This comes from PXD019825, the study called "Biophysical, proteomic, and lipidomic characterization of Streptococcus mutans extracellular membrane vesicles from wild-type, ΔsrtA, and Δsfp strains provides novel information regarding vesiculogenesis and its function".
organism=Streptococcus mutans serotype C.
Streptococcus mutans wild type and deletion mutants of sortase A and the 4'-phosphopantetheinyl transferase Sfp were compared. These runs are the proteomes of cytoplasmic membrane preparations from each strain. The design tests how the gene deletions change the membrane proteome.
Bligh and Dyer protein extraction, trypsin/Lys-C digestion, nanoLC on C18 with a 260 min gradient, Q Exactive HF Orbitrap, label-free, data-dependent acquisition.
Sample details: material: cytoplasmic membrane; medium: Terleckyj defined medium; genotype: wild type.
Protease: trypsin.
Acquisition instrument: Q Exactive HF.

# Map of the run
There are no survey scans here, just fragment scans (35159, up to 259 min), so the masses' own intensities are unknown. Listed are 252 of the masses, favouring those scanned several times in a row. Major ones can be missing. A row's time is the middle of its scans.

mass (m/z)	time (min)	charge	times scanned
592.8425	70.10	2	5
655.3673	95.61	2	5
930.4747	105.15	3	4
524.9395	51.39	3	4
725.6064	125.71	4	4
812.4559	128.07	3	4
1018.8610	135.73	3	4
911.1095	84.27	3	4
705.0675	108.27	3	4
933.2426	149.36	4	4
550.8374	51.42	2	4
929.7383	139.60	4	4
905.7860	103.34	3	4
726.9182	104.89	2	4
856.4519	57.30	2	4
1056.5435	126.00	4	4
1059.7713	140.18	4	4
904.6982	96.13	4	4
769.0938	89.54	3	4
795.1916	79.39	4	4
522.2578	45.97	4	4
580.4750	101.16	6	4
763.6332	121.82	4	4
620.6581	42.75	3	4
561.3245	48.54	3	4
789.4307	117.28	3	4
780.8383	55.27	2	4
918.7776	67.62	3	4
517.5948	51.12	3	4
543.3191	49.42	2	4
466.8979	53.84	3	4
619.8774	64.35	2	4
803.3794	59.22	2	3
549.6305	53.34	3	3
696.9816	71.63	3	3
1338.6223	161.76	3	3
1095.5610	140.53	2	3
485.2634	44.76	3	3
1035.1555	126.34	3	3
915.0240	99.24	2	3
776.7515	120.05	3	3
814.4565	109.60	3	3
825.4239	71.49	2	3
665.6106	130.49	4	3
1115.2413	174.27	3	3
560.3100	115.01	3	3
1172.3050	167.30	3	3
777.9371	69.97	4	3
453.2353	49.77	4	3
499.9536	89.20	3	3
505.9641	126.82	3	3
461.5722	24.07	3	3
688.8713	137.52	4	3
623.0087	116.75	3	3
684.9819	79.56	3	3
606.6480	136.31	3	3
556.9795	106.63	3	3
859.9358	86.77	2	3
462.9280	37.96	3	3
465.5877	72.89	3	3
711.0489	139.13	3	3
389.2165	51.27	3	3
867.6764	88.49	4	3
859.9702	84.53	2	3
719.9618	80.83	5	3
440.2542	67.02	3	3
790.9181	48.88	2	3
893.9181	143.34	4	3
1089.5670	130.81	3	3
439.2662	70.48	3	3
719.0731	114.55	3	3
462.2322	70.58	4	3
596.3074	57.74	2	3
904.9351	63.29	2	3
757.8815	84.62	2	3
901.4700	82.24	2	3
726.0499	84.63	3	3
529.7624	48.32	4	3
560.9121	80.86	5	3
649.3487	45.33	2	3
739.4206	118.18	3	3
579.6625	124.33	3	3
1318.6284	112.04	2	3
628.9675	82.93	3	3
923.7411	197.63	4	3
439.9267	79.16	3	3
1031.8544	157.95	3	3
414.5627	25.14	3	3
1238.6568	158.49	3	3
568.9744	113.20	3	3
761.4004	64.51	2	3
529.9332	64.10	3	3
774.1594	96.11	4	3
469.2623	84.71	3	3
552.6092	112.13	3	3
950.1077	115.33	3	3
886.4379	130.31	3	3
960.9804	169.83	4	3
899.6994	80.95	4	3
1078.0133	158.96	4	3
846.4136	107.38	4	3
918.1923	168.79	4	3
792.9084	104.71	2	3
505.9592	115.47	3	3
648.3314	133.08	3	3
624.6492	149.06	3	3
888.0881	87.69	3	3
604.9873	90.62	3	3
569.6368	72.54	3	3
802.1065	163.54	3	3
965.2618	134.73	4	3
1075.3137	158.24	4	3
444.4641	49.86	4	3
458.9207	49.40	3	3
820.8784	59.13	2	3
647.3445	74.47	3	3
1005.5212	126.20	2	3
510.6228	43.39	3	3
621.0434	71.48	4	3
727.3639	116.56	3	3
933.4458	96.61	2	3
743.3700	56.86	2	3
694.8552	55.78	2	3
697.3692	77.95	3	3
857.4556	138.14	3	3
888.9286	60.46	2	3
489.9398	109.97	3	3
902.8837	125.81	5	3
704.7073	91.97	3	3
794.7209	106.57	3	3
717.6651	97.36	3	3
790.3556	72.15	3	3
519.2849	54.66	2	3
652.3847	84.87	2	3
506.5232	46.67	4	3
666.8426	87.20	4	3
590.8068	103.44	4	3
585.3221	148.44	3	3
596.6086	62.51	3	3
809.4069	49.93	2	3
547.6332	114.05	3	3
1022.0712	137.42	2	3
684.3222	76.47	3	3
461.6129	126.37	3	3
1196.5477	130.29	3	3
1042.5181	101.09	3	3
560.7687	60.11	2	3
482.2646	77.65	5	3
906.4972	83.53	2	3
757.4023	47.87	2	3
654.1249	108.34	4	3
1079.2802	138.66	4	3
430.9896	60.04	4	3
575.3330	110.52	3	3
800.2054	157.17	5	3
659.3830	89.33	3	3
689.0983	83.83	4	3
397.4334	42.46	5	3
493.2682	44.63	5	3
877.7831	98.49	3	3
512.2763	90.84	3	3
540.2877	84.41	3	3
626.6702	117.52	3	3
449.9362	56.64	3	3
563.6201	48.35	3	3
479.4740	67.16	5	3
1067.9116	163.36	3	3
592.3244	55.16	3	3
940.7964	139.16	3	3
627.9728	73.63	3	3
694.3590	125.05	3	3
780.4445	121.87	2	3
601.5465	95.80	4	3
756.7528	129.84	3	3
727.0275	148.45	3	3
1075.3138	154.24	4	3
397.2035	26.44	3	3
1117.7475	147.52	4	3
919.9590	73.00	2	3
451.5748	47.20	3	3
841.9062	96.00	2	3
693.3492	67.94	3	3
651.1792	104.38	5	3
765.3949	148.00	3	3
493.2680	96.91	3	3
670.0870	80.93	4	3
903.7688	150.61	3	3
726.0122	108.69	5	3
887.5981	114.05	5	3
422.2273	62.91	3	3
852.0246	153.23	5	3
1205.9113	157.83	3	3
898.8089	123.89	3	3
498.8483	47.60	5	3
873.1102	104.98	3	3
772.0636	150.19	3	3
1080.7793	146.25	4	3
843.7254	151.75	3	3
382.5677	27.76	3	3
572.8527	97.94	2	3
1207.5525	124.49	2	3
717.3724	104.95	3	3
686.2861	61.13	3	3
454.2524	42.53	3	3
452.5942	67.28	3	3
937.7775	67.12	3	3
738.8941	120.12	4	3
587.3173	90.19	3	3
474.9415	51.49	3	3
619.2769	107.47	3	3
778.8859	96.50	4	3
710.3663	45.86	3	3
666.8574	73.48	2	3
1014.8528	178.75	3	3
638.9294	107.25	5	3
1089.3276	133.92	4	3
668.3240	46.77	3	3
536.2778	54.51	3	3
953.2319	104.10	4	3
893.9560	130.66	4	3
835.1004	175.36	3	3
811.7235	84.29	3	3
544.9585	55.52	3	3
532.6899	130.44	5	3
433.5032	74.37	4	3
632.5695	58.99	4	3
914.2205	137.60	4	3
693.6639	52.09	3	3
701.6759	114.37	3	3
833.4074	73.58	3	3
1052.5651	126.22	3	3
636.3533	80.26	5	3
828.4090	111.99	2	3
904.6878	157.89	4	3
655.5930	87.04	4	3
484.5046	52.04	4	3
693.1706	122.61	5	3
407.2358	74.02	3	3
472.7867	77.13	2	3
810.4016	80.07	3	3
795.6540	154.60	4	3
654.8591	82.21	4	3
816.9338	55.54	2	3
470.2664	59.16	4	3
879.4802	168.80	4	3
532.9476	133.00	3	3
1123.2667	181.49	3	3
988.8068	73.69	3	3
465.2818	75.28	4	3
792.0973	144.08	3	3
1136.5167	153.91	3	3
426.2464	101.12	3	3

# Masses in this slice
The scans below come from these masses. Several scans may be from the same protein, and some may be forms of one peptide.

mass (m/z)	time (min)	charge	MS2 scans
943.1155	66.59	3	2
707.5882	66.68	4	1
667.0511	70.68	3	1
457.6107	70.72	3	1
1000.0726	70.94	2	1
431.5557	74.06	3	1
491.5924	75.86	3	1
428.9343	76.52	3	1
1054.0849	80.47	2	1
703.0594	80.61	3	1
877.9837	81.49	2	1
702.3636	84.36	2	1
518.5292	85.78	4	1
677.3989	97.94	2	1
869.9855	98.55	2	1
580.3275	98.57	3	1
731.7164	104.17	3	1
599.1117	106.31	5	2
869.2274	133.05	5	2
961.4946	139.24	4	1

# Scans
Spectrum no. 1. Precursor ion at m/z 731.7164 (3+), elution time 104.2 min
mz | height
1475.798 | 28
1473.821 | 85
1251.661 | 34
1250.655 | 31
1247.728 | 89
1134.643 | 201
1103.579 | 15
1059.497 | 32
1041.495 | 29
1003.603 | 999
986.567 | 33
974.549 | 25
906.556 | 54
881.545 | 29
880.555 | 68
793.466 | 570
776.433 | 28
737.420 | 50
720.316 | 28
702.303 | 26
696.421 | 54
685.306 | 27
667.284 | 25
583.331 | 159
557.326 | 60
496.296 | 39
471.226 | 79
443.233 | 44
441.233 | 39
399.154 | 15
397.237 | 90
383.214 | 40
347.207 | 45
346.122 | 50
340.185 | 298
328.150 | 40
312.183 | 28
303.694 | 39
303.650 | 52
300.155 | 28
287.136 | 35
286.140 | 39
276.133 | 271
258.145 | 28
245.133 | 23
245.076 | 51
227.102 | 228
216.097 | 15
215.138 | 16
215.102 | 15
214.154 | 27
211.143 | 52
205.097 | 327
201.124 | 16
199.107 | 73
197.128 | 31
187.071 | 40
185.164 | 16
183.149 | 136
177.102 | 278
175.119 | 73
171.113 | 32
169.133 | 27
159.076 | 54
Peptide call: GFAVDETPELMPLPISLAHR [99%]
Protein: S-adenosylmethionine synthase (metK, Q8DT23)
Matched peaks: [(175.12, "y_1 +R"), (383.21, "y_3 +AH"), (496.30, "y_4 +L"), (583.33, "y_5 +S"), (793.47, "y_7 +PI"), (397.24, "y_7(2+)"), (906.56, "y_8 +L"), (1003.60, "y_9 +P"), (1134.64, "y_10 +M"), (1247.73, "y_11 +L"), (1473.82, "y_13 +PE"), (737.42, "y_13(2+)"), (205.10, "b_2 +GF"), (276.13, "b_3 +A"), (720.32, "b_7"), (1059.50, "b_10 +PEL"), (776.43, "y_7-NH3"), (702.30, "b_7-H2O"), (1041.50, "b_10-H2O"), (177.10, "a_2"), (171.11, "internal AV"), (183.15, "internal PL-CO"), (199.11, "internal TP"), (201.12, "internal IS"), (211.14, "internal PL"), (215.10, "internal VD"), (227.10, "internal PE"), (245.08, "internal DE"), (245.13, "internal LM"), (286.14, "internal AVD"), (328.15, "internal ETP"), (340.19, "internal PEL"), (346.12, "internal DET"), (441.23, "internal TPEL"), (471.23, "internal PELM")]

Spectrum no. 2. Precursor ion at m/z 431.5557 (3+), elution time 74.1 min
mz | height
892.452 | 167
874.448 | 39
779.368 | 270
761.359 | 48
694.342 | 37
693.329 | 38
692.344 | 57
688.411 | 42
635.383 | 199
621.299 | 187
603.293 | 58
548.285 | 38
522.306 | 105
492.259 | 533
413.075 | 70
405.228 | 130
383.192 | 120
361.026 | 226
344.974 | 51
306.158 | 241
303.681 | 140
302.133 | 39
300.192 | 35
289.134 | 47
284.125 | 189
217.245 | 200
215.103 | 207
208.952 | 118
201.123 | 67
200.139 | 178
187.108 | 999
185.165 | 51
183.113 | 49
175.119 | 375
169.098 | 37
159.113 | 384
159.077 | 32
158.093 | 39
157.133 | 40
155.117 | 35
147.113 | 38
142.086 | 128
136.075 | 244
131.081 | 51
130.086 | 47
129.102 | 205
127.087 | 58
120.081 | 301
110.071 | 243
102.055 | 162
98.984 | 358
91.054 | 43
Peptide call: DVSVLSAESVMR [99%]
Protein: D-alanine--D-alanine ligase (ddl, P95803)
Matched peaks: [(175.12, "y_1 +R"), (306.16, "y_2 +M"), (405.23, "y_3 +V"), (492.26, "y_4 +S"), (621.30, "y_5 +E"), (692.34, "y_6 +A"), (779.37, "y_7 +S"), (892.45, "y_8 +L"), (215.10, "b_2 +DV"), (302.13, "b_3 +S"), (158.09, "y_1-NH3"), (289.13, "y_2-NH3"), (603.29, "y_5-H2O"), (761.36, "y_7-H2O"), (874.45, "y_8-H2O"), (284.13, "b_3-H2O"), (383.19, "b_4-H2O"), (187.11, "a_2"), (131.08, "internal SA-CO"), (159.08, "internal SA"), (183.11, "internal LS-H2O"), (201.12, "internal LS"), (300.19, "internal SVL"), (102.06, "imm. E")]

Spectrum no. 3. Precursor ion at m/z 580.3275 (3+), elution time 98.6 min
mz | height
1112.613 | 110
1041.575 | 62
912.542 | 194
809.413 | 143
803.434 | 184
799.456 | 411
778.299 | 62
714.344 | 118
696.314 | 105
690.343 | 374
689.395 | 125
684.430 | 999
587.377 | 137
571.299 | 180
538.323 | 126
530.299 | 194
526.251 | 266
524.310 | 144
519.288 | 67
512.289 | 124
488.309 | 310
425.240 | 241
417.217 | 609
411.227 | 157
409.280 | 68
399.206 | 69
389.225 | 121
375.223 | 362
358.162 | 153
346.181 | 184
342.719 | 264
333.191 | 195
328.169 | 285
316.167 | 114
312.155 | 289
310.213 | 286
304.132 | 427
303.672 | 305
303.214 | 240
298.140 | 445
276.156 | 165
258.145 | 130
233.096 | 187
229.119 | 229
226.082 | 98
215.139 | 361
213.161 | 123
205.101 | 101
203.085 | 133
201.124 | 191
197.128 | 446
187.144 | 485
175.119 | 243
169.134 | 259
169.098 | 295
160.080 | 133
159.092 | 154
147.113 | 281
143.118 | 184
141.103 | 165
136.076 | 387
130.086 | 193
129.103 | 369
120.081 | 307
Peptide call: ITMAIPAEIDPVIVEK [99%]
Protein: D-alanine--D-alanine ligase (ddl, P95803)
Matched peaks: [(147.11, "y_1 +K"), (276.16, "y_2 +E"), (375.22, "y_3 +V"), (488.31, "y_4 +I"), (587.38, "y_5 +V"), (684.43, "y_6 +P"), (342.72, "y_6(2+)"), (799.46, "y_7 +D"), (912.54, "y_8 +I"), (1041.58, "y_9 +E"), (1112.61, "y_10 +A"), (215.14, "b_2 +IT"), (346.18, "b_3 +M"), (417.22, "b_4 +A"), (530.30, "b_5 +I"), (129.10, "y_1-H2O"), (130.09, "y_1-NH3"), (258.15, "y_2-H2O"), (197.13, "b_2-H2O"), (328.17, "b_3-H2O"), (399.21, "b_4-H2O"), (512.29, "b_5-H2O"), (187.14, "a_2"), (389.23, "a_4"), (141.10, "internal PA-CO"), (169.10, "internal PA"), (201.12, "internal ID-CO"), (203.09, "internal MA"), (205.10, "internal TM-CO"), (213.16, "internal VI"), (229.12, "internal ID"), (233.10, "internal TM"), (298.14, "internal PAE"), (304.13, "internal TMA"), (310.21, "internal PVI"), (312.16, "internal DPV"), (316.17, "internal MAI"), (358.16, "internal EID"), (409.28, "internal PVIV"), (411.23, "internal IPAE"), (425.24, "internal IDPV"), (526.25, "internal PAEID"), (538.32, "internal PVIVE")]

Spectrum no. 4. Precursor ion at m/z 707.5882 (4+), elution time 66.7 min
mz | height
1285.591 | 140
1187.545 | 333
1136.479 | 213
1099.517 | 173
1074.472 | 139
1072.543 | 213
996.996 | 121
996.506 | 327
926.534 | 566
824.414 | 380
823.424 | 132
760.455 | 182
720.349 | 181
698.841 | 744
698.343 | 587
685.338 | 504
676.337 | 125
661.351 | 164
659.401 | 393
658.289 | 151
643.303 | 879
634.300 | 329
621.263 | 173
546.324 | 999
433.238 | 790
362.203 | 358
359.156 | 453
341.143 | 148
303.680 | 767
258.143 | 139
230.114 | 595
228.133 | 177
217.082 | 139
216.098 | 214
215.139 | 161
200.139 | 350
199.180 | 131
Peptide call: TQEFDSQPSETDKLMTNDTIIASQK [90%]
Protein: D-alanine--D-alanine ligase (ddl, P95803)
Matched peaks: [(362.20, "y_3 +SQK"), (433.24, "y_4 +A"), (546.32, "y_5 +I"), (659.40, "y_6 +I"), (760.46, "y_7 +T"), (996.51, "y_18(2+)"), (230.11, "b_2 +TQ"), (359.16, "b_3 +E"), (258.14, "y_2-NH3"), (341.14, "b_3-H2O")]

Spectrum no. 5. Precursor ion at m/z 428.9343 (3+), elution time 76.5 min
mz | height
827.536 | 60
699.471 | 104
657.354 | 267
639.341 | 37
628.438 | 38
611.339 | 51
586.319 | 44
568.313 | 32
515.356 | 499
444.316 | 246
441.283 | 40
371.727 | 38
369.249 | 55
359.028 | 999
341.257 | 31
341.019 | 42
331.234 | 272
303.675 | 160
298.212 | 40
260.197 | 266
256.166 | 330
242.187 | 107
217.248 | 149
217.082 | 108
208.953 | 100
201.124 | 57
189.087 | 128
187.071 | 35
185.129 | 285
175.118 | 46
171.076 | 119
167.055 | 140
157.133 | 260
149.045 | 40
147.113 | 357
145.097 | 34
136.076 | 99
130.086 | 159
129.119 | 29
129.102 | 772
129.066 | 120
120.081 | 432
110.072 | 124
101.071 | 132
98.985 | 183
Peptide call: TDLKQAIALALK [99%]
Protein: D-alanine--D-alanine ligase (ddl, P95803)
Matched peaks: [(147.11, "y_1 +K"), (260.20, "y_2 +L"), (331.23, "y_3 +A"), (444.32, "y_4 +L"), (515.36, "y_5 +A"), (628.44, "y_6 +I"), (699.47, "y_7 +A"), (827.54, "y_8 +Q"), (217.08, "b_2 +TD"), (586.32, "b_5 +LKQ"), (657.35, "b_6 +A"), (129.10, "y_1-H2O"), (130.09, "y_1-NH3"), (242.19, "y_2-H2O"), (568.31, "b_5-H2O"), (639.34, "b_6-H2O"), (189.09, "a_2"), (256.17, "internal AIA"), (298.21, "internal IAL"), (369.25, "internal AIAL"), (441.28, "internal LKQA"), (101.07, "imm. Q")]

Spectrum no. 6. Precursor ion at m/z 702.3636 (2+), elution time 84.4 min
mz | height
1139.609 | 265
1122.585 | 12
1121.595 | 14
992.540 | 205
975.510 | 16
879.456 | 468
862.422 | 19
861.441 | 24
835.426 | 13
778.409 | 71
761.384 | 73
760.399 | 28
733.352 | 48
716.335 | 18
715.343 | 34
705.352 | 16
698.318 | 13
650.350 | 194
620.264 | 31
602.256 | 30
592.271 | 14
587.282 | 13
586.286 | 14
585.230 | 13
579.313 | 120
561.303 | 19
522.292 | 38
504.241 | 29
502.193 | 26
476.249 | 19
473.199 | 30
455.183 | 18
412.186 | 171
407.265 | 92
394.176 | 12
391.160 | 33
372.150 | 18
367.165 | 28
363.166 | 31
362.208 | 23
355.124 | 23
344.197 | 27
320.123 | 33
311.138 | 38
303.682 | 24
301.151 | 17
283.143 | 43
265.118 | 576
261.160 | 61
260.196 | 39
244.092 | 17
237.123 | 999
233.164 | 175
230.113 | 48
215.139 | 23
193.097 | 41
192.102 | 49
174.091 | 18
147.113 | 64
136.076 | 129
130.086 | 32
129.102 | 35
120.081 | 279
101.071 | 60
Peptide call: TYFITQAGDFIK [99%]
Protein: D-alanine--D-alanine ligase (ddl, P95803)
Matched peaks: [(147.11, "y_1 +K"), (260.20, "y_2 +I"), (407.27, "y_3 +F"), (522.29, "y_4 +D"), (579.31, "y_5 +G"), (650.35, "y_6 +A"), (778.41, "y_7 +Q"), (879.46, "y_8 +T"), (992.54, "y_9 +I"), (1139.61, "y_10 +F"), (265.12, "b_2 +TY"), (412.19, "b_3 +F"), (129.10, "y_1-H2O"), (130.09, "y_1-NH3"), (561.30, "y_5-H2O"), (760.40, "y_7-H2O"), (761.38, "y_7-NH3"), (861.44, "y_8-H2O"), (862.42, "y_8-NH3"), (975.51, "y_9-NH3"), (1121.60, "y_10-H2O"), (1122.59, "y_10-NH3"), (394.18, "b_3-H2O"), (237.12, "a_2"), (215.14, "internal IT"), (230.11, "internal TQ"), (233.16, "internal FI-CO"), (244.09, "internal AGD"), (261.16, "internal FI"), (283.14, "internal YF-CO"), (301.15, "internal TQA"), (311.14, "internal YF"), (320.12, "internal GDF"), (344.20, "internal FIT-H2O"), (362.21, "internal FIT"), (372.15, "internal QAGD"), (391.16, "internal AGDF"), (101.07, "imm. Q"), (120.08, "imm. F"), (136.08, "imm. Y")]

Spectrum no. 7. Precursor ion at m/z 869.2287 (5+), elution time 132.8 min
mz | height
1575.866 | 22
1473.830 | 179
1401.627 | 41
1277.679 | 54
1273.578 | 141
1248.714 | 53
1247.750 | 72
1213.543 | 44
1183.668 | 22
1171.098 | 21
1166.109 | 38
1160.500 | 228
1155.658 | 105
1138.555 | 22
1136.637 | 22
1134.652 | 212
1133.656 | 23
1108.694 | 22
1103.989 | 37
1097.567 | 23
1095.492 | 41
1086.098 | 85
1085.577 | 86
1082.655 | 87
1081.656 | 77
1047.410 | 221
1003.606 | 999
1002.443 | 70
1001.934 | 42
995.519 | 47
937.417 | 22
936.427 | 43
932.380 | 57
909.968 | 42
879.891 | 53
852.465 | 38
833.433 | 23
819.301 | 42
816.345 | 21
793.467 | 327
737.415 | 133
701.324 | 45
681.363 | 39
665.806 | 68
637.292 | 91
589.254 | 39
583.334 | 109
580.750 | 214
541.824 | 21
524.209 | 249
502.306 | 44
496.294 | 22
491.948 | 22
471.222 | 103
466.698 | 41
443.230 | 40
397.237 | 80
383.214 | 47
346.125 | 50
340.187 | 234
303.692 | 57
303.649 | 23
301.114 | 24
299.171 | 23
Compared with scan 1, this peptide measures about 2148.98 Da heavier. Recurring here: that scan's y_5, y_7, y_7(2+), y_9, y_10, y_11, y_13 and y_13(2+).
Peptide call: GHHEQDDLDLIGAGDQGLMFGFAVDETPELMPLPISLAHR [90%]
Protein: S-adenosylmethionine synthase (metK, Q8DT23)
Matched peaks: [(383.21, "y_3 +AHR"), (496.29, "y_4 +L"), (583.33, "y_5 +S"), (793.47, "y_7 +PI"), (397.24, "y_7(2+)"), (1003.61, "y_9 +PL"), (502.31, "y_9(2+)"), (1134.65, "y_10 +M"), (1247.75, "y_11 +L"), (1473.83, "y_13 +PE"), (737.42, "y_13(2+)"), (491.95, "y_13(3+)"), (852.47, "y_15(2+) +ET"), (909.97, "y_16(2+) +D"), (589.25, "b_5"), (819.30, "b_7 +DD"), (932.38, "b_8 +L"), (466.70, "b_8(2+)"), (1047.41, "b_9 +D"), (524.21, "b_9(2+)"), (1160.50, "b_10 +L"), (580.75, "b_10(2+)"), (1273.58, "b_11 +I"), (637.29, "b_11(2+)"), (665.81, "b_12(2+) +G"), (1401.63, "b_13 +A"), (701.32, "b_13(2+)"), (879.89, "b_17(2+)"), (936.43, "b_18(2+) +L"), (1001.93, "b_19(2+) +M"), (1103.99, "b_21(2+) +FG"), (1095.49, "b_21-NH3(2+)"), (299.17, "internal QGL"), (301.11, "internal GDQ"), (340.19, "internal PEL"), (346.13, "internal DET"), (681.36, "internal PELMPL"), (1002.44, "b_19(2+) 13C")]

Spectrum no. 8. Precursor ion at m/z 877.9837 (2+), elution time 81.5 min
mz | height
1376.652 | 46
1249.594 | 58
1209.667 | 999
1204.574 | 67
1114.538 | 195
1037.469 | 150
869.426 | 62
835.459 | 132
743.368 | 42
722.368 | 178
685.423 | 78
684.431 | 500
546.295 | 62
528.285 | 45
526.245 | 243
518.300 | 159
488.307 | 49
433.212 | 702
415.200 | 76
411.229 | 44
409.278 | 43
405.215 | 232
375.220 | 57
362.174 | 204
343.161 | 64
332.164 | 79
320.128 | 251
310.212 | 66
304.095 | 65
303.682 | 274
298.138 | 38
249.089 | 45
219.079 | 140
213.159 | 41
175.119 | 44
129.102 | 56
Relative to scan 3, this peptide measures about 15.99 Da heavier. Recurring here: that scan's y_3, y_4 and y_6. Shifted by that mass: scan 3's b_3 to 362.17, b_4 to 433.21, b_5 to 546.30.
Peptide call: ITM(+15.99)AIPAEIDPVIVEK [90%]
Protein: D-alanine--D-alanine ligase (ddl, P95803)
Matched peaks: [(375.22, "y_3 +VEK"), (488.31, "y_4 +I"), (684.43, "y_6 +PV"), (1209.67, "y_11"), (362.17, "b_3 +ITM(+15.99)"), (433.21, "b_4 +A"), (546.30, "b_5 +I"), (129.10, "y_1-H2O"), (415.20, "b_4-H2O"), (528.29, "b_5-H2O"), (405.22, "a_4"), (518.30, "a_5"), (213.16, "internal VI"), (219.08, "internal M(+15.99)A"), (249.09, "internal TM(+15.99)"), (298.14, "internal PAE"), (310.21, "internal PVI"), (320.13, "internal TM(+15.99)A"), (332.16, "internal M(+15.99)AI"), (409.28, "internal PVIV")]

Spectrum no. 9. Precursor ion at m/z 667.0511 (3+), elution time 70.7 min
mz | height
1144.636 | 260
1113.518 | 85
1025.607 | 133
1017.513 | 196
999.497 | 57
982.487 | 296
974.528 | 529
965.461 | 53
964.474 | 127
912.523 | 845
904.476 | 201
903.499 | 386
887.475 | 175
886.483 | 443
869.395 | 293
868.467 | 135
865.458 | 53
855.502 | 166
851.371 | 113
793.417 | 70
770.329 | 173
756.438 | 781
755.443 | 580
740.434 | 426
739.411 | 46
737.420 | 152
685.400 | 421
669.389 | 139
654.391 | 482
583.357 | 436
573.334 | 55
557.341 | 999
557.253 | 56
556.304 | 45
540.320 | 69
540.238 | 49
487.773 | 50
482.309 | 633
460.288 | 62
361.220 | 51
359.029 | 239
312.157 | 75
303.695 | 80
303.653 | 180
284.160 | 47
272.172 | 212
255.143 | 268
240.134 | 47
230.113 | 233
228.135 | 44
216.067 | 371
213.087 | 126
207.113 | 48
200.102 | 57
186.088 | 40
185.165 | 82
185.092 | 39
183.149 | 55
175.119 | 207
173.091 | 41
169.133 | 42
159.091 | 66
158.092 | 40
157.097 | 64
Peptide call: KAEVQLAYAIGVAQPVSVR [99%]
Protein: S-adenosylmethionine synthase (metK, Q8DT23)
Matched peaks: [(175.12, "y_1 +R"), (361.22, "y_3 +SV"), (460.29, "y_4 +V"), (557.34, "y_5 +P"), (685.40, "y_6 +Q"), (756.44, "y_7 +A"), (855.50, "y_8 +V"), (912.52, "y_9 +G"), (1025.61, "y_10 +I"), (556.30, "b_5"), (669.39, "b_6 +L"), (740.43, "b_7 +A"), (903.50, "b_8 +Y"), (974.53, "b_9 +A"), (487.77, "b_9(2+)"), (1144.64, "b_11 +IG"), (158.09, "y_1-NH3"), (540.32, "y_5-NH3"), (739.41, "y_7-NH3"), (312.16, "b_3-NH3"), (886.48, "b_8-NH3"), (157.10, "internal GV"), (200.10, "internal AQ"), (228.14, "internal VQ"), (284.16, "internal PVS")]
Looks chimeric with: EKGENPDVLMMTATPIPR/3 at m/z 667.00, with y_2 272.17, y_4 482.31, y_5 583.36, y_6 654.39, y_7 755.44, b_7 770.33, b_8 869.40, b_9 982.49, b_10 1113.52

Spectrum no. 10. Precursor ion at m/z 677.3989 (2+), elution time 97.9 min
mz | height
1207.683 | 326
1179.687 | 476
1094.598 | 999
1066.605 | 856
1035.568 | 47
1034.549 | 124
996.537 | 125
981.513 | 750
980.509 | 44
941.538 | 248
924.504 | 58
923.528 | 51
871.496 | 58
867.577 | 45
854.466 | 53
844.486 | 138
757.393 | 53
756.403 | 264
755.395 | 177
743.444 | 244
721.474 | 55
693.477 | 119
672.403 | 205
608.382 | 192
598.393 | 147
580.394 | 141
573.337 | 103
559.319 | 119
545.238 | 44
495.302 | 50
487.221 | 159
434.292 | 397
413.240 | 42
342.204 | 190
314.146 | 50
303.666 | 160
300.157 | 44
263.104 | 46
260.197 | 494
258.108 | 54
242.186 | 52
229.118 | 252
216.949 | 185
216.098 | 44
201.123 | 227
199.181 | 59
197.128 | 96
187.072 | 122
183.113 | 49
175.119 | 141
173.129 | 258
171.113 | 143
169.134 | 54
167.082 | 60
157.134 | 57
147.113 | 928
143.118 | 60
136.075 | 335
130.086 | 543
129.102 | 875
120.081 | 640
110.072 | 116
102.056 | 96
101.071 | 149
Peptide call: (-17.03)-QIFDLRPAGIIK [99%]
Protein: S-adenosylmethionine synthase (metK, Q8DT23)
Matched peaks: [(147.11, "y_1 +K"), (260.20, "y_2 +I"), (598.39, "y_6"), (867.58, "y_8 +LR"), (434.29, "y_8(2+)"), (487.22, "b_4"), (756.40, "b_6 +LR"), (981.51, "b_9 +PAG"), (1094.60, "b_10 +I"), (1207.68, "b_11 +I"), (129.10, "y_1-H2O"), (130.09, "y_1-NH3"), (242.19, "y_2-H2O"), (197.13, "a_2"), (1066.61, "a_10"), (1179.69, "a_11"), (143.12, "internal GI-CO"), (171.11, "internal GI"), (263.10, "internal FD"), (101.07, "imm. Q"), (120.08, "imm. F")]
Looks chimeric with: IDLIATGFGEAPTAVNQAIK/3 at m/z 677.04, with b_2 229.12, b_3 342.20, y_5 573.34, y_6 672.40, y_7 743.44, y_8 844.49, y_9 941.54

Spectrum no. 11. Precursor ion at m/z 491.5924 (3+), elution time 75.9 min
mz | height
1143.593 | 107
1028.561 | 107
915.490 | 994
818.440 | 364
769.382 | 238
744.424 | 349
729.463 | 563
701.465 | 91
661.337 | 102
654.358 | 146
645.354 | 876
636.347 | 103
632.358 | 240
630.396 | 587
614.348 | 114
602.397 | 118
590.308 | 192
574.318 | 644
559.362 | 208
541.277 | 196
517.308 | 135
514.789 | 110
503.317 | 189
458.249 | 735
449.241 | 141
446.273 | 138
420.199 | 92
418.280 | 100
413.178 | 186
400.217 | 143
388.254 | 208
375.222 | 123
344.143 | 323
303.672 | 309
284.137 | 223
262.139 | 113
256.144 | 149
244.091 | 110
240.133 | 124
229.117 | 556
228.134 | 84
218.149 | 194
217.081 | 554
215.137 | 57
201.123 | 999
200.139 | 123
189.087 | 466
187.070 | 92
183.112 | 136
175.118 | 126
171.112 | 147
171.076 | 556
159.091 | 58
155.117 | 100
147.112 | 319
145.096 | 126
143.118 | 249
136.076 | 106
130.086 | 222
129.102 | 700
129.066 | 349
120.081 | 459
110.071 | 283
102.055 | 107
Peptide call: TDIDLPWEKLDK [99%]
Protein: S-adenosylmethionine synthase (metK, Q8DT23)
Matched peaks: [(147.11, "y_1 +K"), (262.14, "y_2 +D"), (375.22, "y_3 +L"), (503.32, "y_4 +K"), (632.36, "y_5 +E"), (818.44, "y_6 +W"), (915.49, "y_7 +P"), (458.25, "y_7(2+)"), (514.79, "y_8(2+) +L"), (1143.59, "y_9 +D"), (217.08, "b_2 +TD"), (129.10, "y_1-H2O"), (130.09, "y_1-NH3"), (614.35, "y_5-H2O"), (449.24, "y_7-H2O(2+)"), (189.09, "a_2"), (344.14, "internal DID"), (413.18, "internal PWE"), (541.28, "internal PWEK"), (654.36, "internal PWEKL"), (769.38, "internal PWEKLD"), (102.06, "imm. E"), (159.09, "imm. W")]
Looks chimeric with: KFGIIAVVAGEGLAK/3 at m/z 491.63, with y_2 218.15, y_4 388.25, b_4 446.27, y_6 574.32, b_6 630.40, y_7 645.35, b_7 729.46, y_8 744.42

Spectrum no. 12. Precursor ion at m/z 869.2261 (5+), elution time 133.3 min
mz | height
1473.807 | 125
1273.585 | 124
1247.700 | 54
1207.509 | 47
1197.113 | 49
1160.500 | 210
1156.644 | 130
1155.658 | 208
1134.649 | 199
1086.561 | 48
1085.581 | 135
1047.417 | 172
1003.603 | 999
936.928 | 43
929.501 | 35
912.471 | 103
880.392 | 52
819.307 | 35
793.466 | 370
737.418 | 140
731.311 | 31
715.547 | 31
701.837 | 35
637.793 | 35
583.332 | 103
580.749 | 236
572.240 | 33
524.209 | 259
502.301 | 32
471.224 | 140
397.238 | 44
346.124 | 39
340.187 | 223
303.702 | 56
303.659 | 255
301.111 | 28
Same precursor as scan 7. Recurring here: scan 7's y_5, y_7, y_7(2+), y_9, y_9(2+), y_10, y_13 and y_13(2+).
Peptide call: GHHEQDDLDLIGAGDQGLMFGFAVDETPELMPLPISLAHR [90%]
Protein: S-adenosylmethionine synthase (metK, Q8DT23)
Matched peaks: [(583.33, "y_5"), (793.47, "y_7 +PI"), (397.24, "y_7(2+)"), (1003.60, "y_9 +PL"), (502.30, "y_9(2+)"), (1134.65, "y_10 +M"), (1473.81, "y_13 +PEL"), (737.42, "y_13(2+)"), (819.31, "b_7"), (1047.42, "b_9 +LD"), (524.21, "b_9(2+)"), (1160.50, "b_10 +L"), (580.75, "b_10(2+)"), (1273.59, "b_11 +I"), (880.39, "b_25(3+)"), (572.24, "b_10-NH3(2+)"), (340.19, "internal PEL"), (346.12, "internal DET"), (471.22, "internal PELM")]

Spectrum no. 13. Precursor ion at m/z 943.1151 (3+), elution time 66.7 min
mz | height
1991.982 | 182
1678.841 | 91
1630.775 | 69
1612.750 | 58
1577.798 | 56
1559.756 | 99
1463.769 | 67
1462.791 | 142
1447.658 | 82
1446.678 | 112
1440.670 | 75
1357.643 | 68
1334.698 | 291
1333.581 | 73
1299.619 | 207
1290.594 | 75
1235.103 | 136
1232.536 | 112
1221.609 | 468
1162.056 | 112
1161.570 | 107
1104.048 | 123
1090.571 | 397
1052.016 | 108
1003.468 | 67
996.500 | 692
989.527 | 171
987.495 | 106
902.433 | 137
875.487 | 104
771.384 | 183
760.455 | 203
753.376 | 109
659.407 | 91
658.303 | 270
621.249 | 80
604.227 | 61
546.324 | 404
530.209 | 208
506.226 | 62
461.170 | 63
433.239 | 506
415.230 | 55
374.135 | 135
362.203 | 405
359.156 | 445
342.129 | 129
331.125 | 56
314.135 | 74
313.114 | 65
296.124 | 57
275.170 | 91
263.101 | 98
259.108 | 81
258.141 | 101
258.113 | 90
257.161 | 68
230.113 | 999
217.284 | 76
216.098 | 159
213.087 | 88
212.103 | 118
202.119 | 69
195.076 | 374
The same neutral mass as scan 4, at another charge and at about the same time. The peaks in common include that scan's b_2, b_3, y_3, y_4, y_5, y_6, y_7 and y_18(2+).
Peptide call: TQEFDSQPSETDKLMTNDTIIASQK [99%]
Protein: D-alanine--D-alanine ligase (ddl, P95803)
Matched peaks: [(275.17, "y_2 +QK"), (362.20, "y_3 +S"), (433.24, "y_4 +A"), (546.32, "y_5 +I"), (659.41, "y_6 +I"), (760.46, "y_7 +T"), (875.49, "y_8 +D"), (989.53, "y_9 +N"), (1090.57, "y_10 +T"), (1221.61, "y_11 +M"), (1334.70, "y_12 +L"), (1462.79, "y_13 +K"), (1577.80, "y_14 +D"), (1991.98, "y_18"), (996.50, "y_18(2+)"), (1104.05, "y_20(2+) +SQ"), (1161.57, "y_21(2+) +D"), (1235.10, "y_22(2+) +F"), (1299.62, "y_23(2+) +E"), (230.11, "b_2 +TQ"), (359.16, "b_3 +E"), (506.23, "b_4 +F"), (621.25, "b_5 +D"), (257.16, "y_2-H2O"), (258.14, "y_2-NH3"), (415.23, "y_4-H2O"), (987.50, "y_18-H2O(2+)"), (1052.02, "y_19-NH3(2+)"), (1290.59, "y_23-H2O(2+)"), (212.10, "b_2-H2O"), (213.09, "b_2-NH3"), (342.13, "b_3-NH3"), (604.23, "b_5-NH3"), (202.12, "a_2"), (216.10, "internal SQ"), (263.10, "internal FD"), (296.12, "internal PSE-H2O"), (313.11, "internal DSQ-H2O"), (314.14, "internal PSE"), (331.13, "internal DSQ"), (530.21, "internal PSETD"), (658.30, "internal PSETDK")]

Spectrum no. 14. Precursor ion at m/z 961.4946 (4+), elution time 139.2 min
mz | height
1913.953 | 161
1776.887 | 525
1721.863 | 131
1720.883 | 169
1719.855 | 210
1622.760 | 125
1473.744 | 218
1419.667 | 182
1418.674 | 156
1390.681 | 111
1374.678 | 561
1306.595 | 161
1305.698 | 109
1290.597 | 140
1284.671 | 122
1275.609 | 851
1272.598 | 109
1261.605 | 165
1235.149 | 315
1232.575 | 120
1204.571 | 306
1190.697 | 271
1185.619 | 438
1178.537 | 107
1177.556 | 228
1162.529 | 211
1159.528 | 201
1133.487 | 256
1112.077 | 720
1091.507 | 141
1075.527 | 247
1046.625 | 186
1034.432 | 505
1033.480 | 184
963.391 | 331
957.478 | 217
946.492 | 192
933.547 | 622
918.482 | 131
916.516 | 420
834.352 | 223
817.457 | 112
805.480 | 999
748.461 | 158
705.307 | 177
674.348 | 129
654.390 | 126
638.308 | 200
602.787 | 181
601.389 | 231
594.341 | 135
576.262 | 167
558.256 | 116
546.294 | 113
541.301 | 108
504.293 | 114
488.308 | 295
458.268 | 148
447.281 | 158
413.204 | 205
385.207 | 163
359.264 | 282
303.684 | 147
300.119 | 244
Peptide call: IKPSDIYEEEAVVFPVLHGPMGEDGSIQGFLEVLK [99%]
Protein: D-alanine--D-alanine ligase (ddl, P95803)
Matched peaks: [(359.26, "y_3 +VLK"), (488.31, "y_4 +E"), (601.39, "y_5 +L"), (748.46, "y_6 +F"), (805.48, "y_7 +G"), (933.55, "y_8 +Q"), (1046.63, "y_9 +I"), (1190.70, "y_11 +GS"), (1305.70, "y_12 +D"), (1719.86, "y_16"), (1776.89, "y_17 +G"), (1913.95, "y_18 +H"), (957.48, "y_18(2+)"), (1112.08, "y_21(2+) +PVL"), (1185.62, "y_22(2+) +F"), (1235.15, "y_23(2+) +V"), (1284.67, "y_24(2+) +V"), (541.30, "b_5"), (654.39, "b_6 +I"), (817.46, "b_7 +Y"), (946.49, "b_8 +E"), (1075.53, "b_9 +E"), (1204.57, "b_10 +E"), (602.79, "b_10(2+)"), (1275.61, "b_11 +A"), (638.31, "b_11(2+)"), (1374.68, "b_12 +V"), (1473.74, "b_13 +V"), (916.52, "y_8-NH3"), (458.27, "y_8-H2O(2+)"), (1390.68, "b_26-NH3(2+)"), (300.12, "internal PSD"), (413.20, "internal PSDI"), (504.29, "internal PVLHG"), (576.26, "internal PSDIY"), (705.31, "internal PSDIYE")]

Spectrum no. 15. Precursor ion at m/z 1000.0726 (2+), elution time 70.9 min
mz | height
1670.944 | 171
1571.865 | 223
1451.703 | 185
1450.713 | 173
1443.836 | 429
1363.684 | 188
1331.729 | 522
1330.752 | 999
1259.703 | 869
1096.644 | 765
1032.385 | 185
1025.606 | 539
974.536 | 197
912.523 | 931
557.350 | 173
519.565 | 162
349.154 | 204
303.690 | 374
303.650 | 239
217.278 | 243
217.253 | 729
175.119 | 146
The same neutral mass as scan 9, at another charge and at about the same time. Shared peaks include scan 9's b_9, y_1, y_5, y_9 and y_10.
Peptide call: KAEVQLAYAIGVAQPVSVR [99%]
Protein: S-adenosylmethionine synthase (metK, Q8DT23)
Matched peaks: [(175.12, "y_1 +R"), (557.35, "y_5"), (912.52, "y_9"), (1025.61, "y_10 +I"), (1096.64, "y_11 +A"), (1259.70, "y_12 +Y"), (1330.75, "y_13 +A"), (1443.84, "y_14 +L"), (1571.87, "y_15 +Q"), (1670.94, "y_16 +V"), (974.54, "b_9")]

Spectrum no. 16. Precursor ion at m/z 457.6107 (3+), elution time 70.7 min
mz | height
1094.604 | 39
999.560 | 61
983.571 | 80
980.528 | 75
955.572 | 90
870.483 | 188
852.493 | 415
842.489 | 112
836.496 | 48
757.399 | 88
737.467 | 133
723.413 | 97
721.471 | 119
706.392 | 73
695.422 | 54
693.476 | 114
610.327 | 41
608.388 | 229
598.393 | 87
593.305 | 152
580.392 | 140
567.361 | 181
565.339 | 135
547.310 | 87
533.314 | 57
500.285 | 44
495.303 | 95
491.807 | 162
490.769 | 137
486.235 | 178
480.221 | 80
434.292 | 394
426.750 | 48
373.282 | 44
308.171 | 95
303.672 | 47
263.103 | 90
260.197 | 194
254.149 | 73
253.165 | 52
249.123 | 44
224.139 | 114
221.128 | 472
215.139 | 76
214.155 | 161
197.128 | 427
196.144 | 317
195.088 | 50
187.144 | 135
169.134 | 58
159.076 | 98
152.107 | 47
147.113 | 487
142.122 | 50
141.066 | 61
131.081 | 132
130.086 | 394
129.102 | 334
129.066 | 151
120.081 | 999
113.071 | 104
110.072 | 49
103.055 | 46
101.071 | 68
Relative to scan 10, the neutral mass is about 17.03 Da heavier. Recurring here: scan 10's y_1, y_2, y_6 and y_8(2+).
Peptide call: QIFDLRPAGIIK [99%]
Protein: S-adenosylmethionine synthase (metK, Q8DT23)
Matched peaks: [(147.11, "y_1 +K"), (260.20, "y_2 +I"), (373.28, "y_3 +I"), (187.14, "y_3(2+)"), (598.39, "y_6 +PAG"), (434.29, "y_8(2+) +LR"), (491.81, "y_9(2+) +D"), (565.34, "y_10(2+) +F"), (870.48, "b_7"), (129.10, "y_1-H2O"), (130.09, "y_1-NH3"), (737.47, "y_7-NH3"), (224.14, "b_2-H2O"), (486.24, "b_4-H2O"), (980.53, "b_9-H2O"), (490.77, "b_9-H2O(2+)"), (1094.60, "b_10-NH3"), (547.31, "b_10-H2O(2+)"), (101.07, "a_1"), (214.16, "a_2"), (842.49, "a_7"), (129.07, "internal AG"), (263.10, "internal FD"), (120.08, "imm. F")]

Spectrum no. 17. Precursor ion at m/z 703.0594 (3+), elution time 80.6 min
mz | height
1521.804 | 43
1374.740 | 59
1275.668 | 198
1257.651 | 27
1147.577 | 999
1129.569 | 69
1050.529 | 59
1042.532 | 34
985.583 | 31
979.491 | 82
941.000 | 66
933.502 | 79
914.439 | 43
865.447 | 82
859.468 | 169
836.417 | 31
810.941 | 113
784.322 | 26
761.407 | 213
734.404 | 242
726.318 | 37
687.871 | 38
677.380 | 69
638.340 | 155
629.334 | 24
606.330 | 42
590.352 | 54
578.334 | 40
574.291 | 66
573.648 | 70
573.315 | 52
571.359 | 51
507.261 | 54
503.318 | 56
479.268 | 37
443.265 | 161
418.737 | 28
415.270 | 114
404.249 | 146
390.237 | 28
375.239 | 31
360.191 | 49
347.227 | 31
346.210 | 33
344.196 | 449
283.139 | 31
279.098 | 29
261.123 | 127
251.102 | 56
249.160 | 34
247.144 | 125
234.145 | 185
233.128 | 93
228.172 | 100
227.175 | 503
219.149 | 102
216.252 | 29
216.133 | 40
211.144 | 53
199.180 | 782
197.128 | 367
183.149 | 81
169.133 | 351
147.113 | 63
Peptide call: LIYPVFVKPANMGSSVGISK [99%]
Protein: D-alanine--D-alanine ligase (ddl, P95803)
Matched peaks: [(147.11, "y_1 +K"), (234.15, "y_2 +S"), (347.23, "y_3 +I"), (404.25, "y_4 +G"), (503.32, "y_5 +V"), (590.35, "y_6 +S"), (677.38, "y_7 +S"), (734.40, "y_8 +G"), (865.45, "y_9 +M"), (979.49, "y_10 +N"), (1050.53, "y_11 +A"), (1147.58, "y_12 +P"), (574.29, "y_12(2+)"), (1275.67, "y_13 +K"), (638.34, "y_13(2+)"), (1374.74, "y_14 +V"), (687.87, "y_14(2+)"), (1521.80, "y_15 +F"), (761.41, "y_15(2+)"), (810.94, "y_16(2+) +V"), (859.47, "y_17(2+) +P"), (573.32, "y_17(3+)"), (941.00, "y_18(2+) +Y"), (227.18, "b_2 +LI"), (390.24, "b_3 +Y"), (216.13, "y_2-H2O"), (1129.57, "y_12-H2O"), (1257.65, "y_13-H2O"), (629.33, "y_13-H2O(2+)"), (199.18, "a_2"), (169.13, "internal PV-CO"), (197.13, "internal PV"), (219.15, "internal VF-CO"), (228.17, "internal VK"), (233.13, "internal YP-CO"), (247.14, "internal VF"), (261.12, "internal YP"), (283.14, "internal PAN"), (344.20, "internal PVF"), (346.21, "internal VFV"), (360.19, "internal YPV"), (375.24, "internal FVK"), (443.27, "internal PVFV"), (507.26, "internal YPVF"), (571.36, "internal PVFVK"), (573.65, "y_17(3+) 13C")]

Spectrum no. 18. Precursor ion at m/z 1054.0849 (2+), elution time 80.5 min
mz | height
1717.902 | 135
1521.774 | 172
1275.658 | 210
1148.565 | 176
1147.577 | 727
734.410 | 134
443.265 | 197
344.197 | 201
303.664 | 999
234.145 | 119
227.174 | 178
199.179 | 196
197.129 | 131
The same neutral mass as scan 17, in a different charge state and at about the same time. Shared peaks include that scan's b_2, y_2, y_8, y_12 and y_13.
Peptide call: LIYPVFVKPANMGSSVGISK [90%]
Protein: D-alanine--D-alanine ligase (ddl, P95803)
Matched peaks: [(234.15, "y_2 +SK"), (734.41, "y_8"), (1147.58, "y_12"), (1275.66, "y_13 +K"), (1717.90, "y_17"), (227.17, "b_2 +LI"), (199.18, "a_2"), (197.13, "internal PV"), (344.20, "internal PVF"), (443.27, "internal PVFV")]

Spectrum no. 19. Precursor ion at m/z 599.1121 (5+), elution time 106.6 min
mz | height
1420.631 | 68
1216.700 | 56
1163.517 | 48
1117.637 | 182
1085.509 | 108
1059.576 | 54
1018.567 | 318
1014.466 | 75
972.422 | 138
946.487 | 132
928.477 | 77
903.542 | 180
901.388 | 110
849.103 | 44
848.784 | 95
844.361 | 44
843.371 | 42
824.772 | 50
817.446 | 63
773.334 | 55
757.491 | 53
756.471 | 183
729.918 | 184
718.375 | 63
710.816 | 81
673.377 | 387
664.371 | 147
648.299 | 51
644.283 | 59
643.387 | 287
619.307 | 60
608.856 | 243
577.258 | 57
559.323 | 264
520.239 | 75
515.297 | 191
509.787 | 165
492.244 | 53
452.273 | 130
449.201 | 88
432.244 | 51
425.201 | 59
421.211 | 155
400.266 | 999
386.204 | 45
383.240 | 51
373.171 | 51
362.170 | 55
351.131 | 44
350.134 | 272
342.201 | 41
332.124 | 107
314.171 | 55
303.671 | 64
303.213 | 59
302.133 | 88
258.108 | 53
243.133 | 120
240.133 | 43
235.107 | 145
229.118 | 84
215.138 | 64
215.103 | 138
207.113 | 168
Peptide call: no confident match

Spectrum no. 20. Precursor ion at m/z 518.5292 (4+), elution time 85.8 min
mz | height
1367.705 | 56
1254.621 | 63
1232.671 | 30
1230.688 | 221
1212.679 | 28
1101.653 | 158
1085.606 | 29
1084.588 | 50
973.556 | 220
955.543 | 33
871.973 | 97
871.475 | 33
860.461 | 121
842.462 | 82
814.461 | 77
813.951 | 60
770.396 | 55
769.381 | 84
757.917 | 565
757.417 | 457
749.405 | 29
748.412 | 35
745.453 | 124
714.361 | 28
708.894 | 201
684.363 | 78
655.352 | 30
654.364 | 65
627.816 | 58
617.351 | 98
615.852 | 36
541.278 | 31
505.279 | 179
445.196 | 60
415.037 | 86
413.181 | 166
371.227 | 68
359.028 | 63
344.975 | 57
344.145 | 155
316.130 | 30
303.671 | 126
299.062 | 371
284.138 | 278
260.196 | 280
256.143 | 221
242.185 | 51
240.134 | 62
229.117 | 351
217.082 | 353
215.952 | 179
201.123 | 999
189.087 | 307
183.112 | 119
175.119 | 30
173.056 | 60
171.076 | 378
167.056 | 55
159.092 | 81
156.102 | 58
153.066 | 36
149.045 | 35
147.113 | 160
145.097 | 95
Against scan 11, this peptide measures about 598.33 Da heavier. Recurring here: that scan's b_2 and y_1. Shifted by that mass, divided by the ion's charge: that scan's y_2 to 860.46 (y_7 here), y_3 to 973.56 (y_8 here), y_4 to 1101.65 (y_9 here), y_5 to 1230.69 (y_10 here), y_7(2+) to 757.42 (y_12(2+) here).
Peptide call: TDIDLPWEKLDKVEELK [99%]
Protein: S-adenosylmethionine synthase (metK, Q8DT23)
Matched peaks: [(147.11, "y_1 +K"), (260.20, "y_2 +L"), (617.35, "y_5 +VEE"), (745.45, "y_6 +K"), (860.46, "y_7 +D"), (973.56, "y_8 +L"), (1101.65, "y_9 +K"), (1230.69, "y_10 +E"), (615.85, "y_10(2+)"), (708.89, "y_11(2+) +W"), (757.42, "y_12(2+) +P"), (505.28, "y_12(3+)"), (813.95, "y_13(2+) +L"), (871.48, "y_14(2+) +D"), (217.08, "b_2 +TD"), (445.20, "b_4 +ID"), (242.19, "y_2-H2O"), (371.23, "y_3-H2O"), (842.46, "y_7-H2O"), (955.54, "y_8-H2O"), (1212.68, "y_10-H2O"), (748.41, "y_12-H2O(2+)"), (189.09, "a_2"), (344.15, "internal DID"), (413.18, "internal PWE"), (541.28, "internal PWEK"), (654.36, "internal PWEKL"), (159.09, "imm. W"), (757.92, "y_12(2+) 13C")]

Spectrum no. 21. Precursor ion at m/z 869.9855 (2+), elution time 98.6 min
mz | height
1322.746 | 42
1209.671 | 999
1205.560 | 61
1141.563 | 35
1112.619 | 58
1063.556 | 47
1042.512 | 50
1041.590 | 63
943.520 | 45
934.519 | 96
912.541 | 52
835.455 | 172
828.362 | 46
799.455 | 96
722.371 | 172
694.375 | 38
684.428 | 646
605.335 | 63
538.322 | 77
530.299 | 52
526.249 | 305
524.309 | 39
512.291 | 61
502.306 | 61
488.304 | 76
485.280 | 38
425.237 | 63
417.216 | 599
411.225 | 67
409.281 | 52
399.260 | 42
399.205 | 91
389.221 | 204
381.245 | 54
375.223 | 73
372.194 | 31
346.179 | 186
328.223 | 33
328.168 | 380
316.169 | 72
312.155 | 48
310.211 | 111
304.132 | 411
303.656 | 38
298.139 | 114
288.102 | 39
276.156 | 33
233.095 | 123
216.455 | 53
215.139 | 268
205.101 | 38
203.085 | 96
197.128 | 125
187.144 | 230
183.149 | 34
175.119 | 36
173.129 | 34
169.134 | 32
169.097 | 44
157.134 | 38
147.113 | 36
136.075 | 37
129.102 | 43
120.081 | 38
Same neutral mass as scan 3, in a different charge state and at about the same time. Shared peaks include scan 3's y_2, y_3, y_4, y_6, y_7, y_8, y_9 and y_10.
Peptide call: ITMAIPAEIDPVIVEK [99%]
Protein: D-alanine--D-alanine ligase (ddl, P95803)
Matched peaks: [(147.11, "y_1 +K"), (276.16, "y_2 +E"), (375.22, "y_3 +V"), (488.30, "y_4 +I"), (684.43, "y_6 +PV"), (799.46, "y_7 +D"), (912.54, "y_8 +I"), (1041.59, "y_9 +E"), (1112.62, "y_10 +A"), (1209.67, "y_11 +P"), (605.34, "y_11(2+)"), (1322.75, "y_12 +I"), (215.14, "b_2 +IT"), (346.18, "b_3 +M"), (417.22, "b_4 +A"), (530.30, "b_5 +I"), (129.10, "y_1-H2O"), (197.13, "b_2-H2O"), (328.17, "b_3-H2O"), (399.21, "b_4-H2O"), (512.29, "b_5-H2O"), (187.14, "a_2"), (389.22, "a_4"), (502.31, "a_5"), (169.10, "internal PA"), (203.09, "internal MA"), (205.10, "internal TM-CO"), (233.10, "internal TM"), (298.14, "internal PAE"), (304.13, "internal TMA"), (310.21, "internal PVI"), (312.16, "internal DPV"), (316.17, "internal MAI"), (409.28, "internal PVIV"), (411.23, "internal IPAE"), (425.24, "internal IDPV"), (526.25, "internal PAEID"), (538.32, "internal PVIVE")]

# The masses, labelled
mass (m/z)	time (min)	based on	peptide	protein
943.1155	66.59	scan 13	TQEFDSQPSETDKLMTNDTIIASQK	ddl
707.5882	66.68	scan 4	TQEFDSQPSETDKLMTNDTIIASQK	ddl
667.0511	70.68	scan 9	KAEVQLAYAIGVAQPVSVR	metK
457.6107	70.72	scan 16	QIFDLRPAGIIK	metK
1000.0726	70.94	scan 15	KAEVQLAYAIGVAQPVSVR	metK
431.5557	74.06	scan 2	DVSVLSAESVMR	ddl
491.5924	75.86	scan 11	TDIDLPWEKLDK	metK
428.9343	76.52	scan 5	TDLKQAIALALK	ddl
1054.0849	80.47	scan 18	LIYPVFVKPANMGSSVGISK	ddl
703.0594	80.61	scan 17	LIYPVFVKPANMGSSVGISK	ddl
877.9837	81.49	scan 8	ITM(+15.99)AIPAEIDPVIVEK	ddl
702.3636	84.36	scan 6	TYFITQAGDFIK	ddl
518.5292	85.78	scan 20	TDIDLPWEKLDKVEELK	metK
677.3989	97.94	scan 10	(-17.03)-QIFDLRPAGIIK	metK
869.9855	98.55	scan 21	ITMAIPAEIDPVIVEK	ddl
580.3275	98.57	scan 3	ITMAIPAEIDPVIVEK	ddl
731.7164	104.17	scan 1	GFAVDETPELMPLPISLAHR	metK
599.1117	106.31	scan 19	unlabelled	-
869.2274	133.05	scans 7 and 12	GHHEQDDLDLIGAGDQGLMFGFAVDETPELMPLPISLAHR	metK
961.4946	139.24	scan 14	IKPSDIYEEEAVVFPVLHGPMGEDGSIQGFLEVLK	ddl

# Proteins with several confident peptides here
- Scans 1, 7, 9, 10, 11, 12, 15, 16 and 20: 6 peptides of S-adenosylmethionine synthase (metK, Q8DT23). These scans cover residues 116-155, 306-324, 344-355 and 376-392 of its 397 residues.
- Scans 2, 3, 4, 5, 6, 8, 13, 14, 17, 18 and 21: 7 peptides of D-alanine--D-alanine ligase (ddl, P95803). These scans cover residues 18-29, 40-111, 166-185, 190-201 and 253-268 of its 349 residues.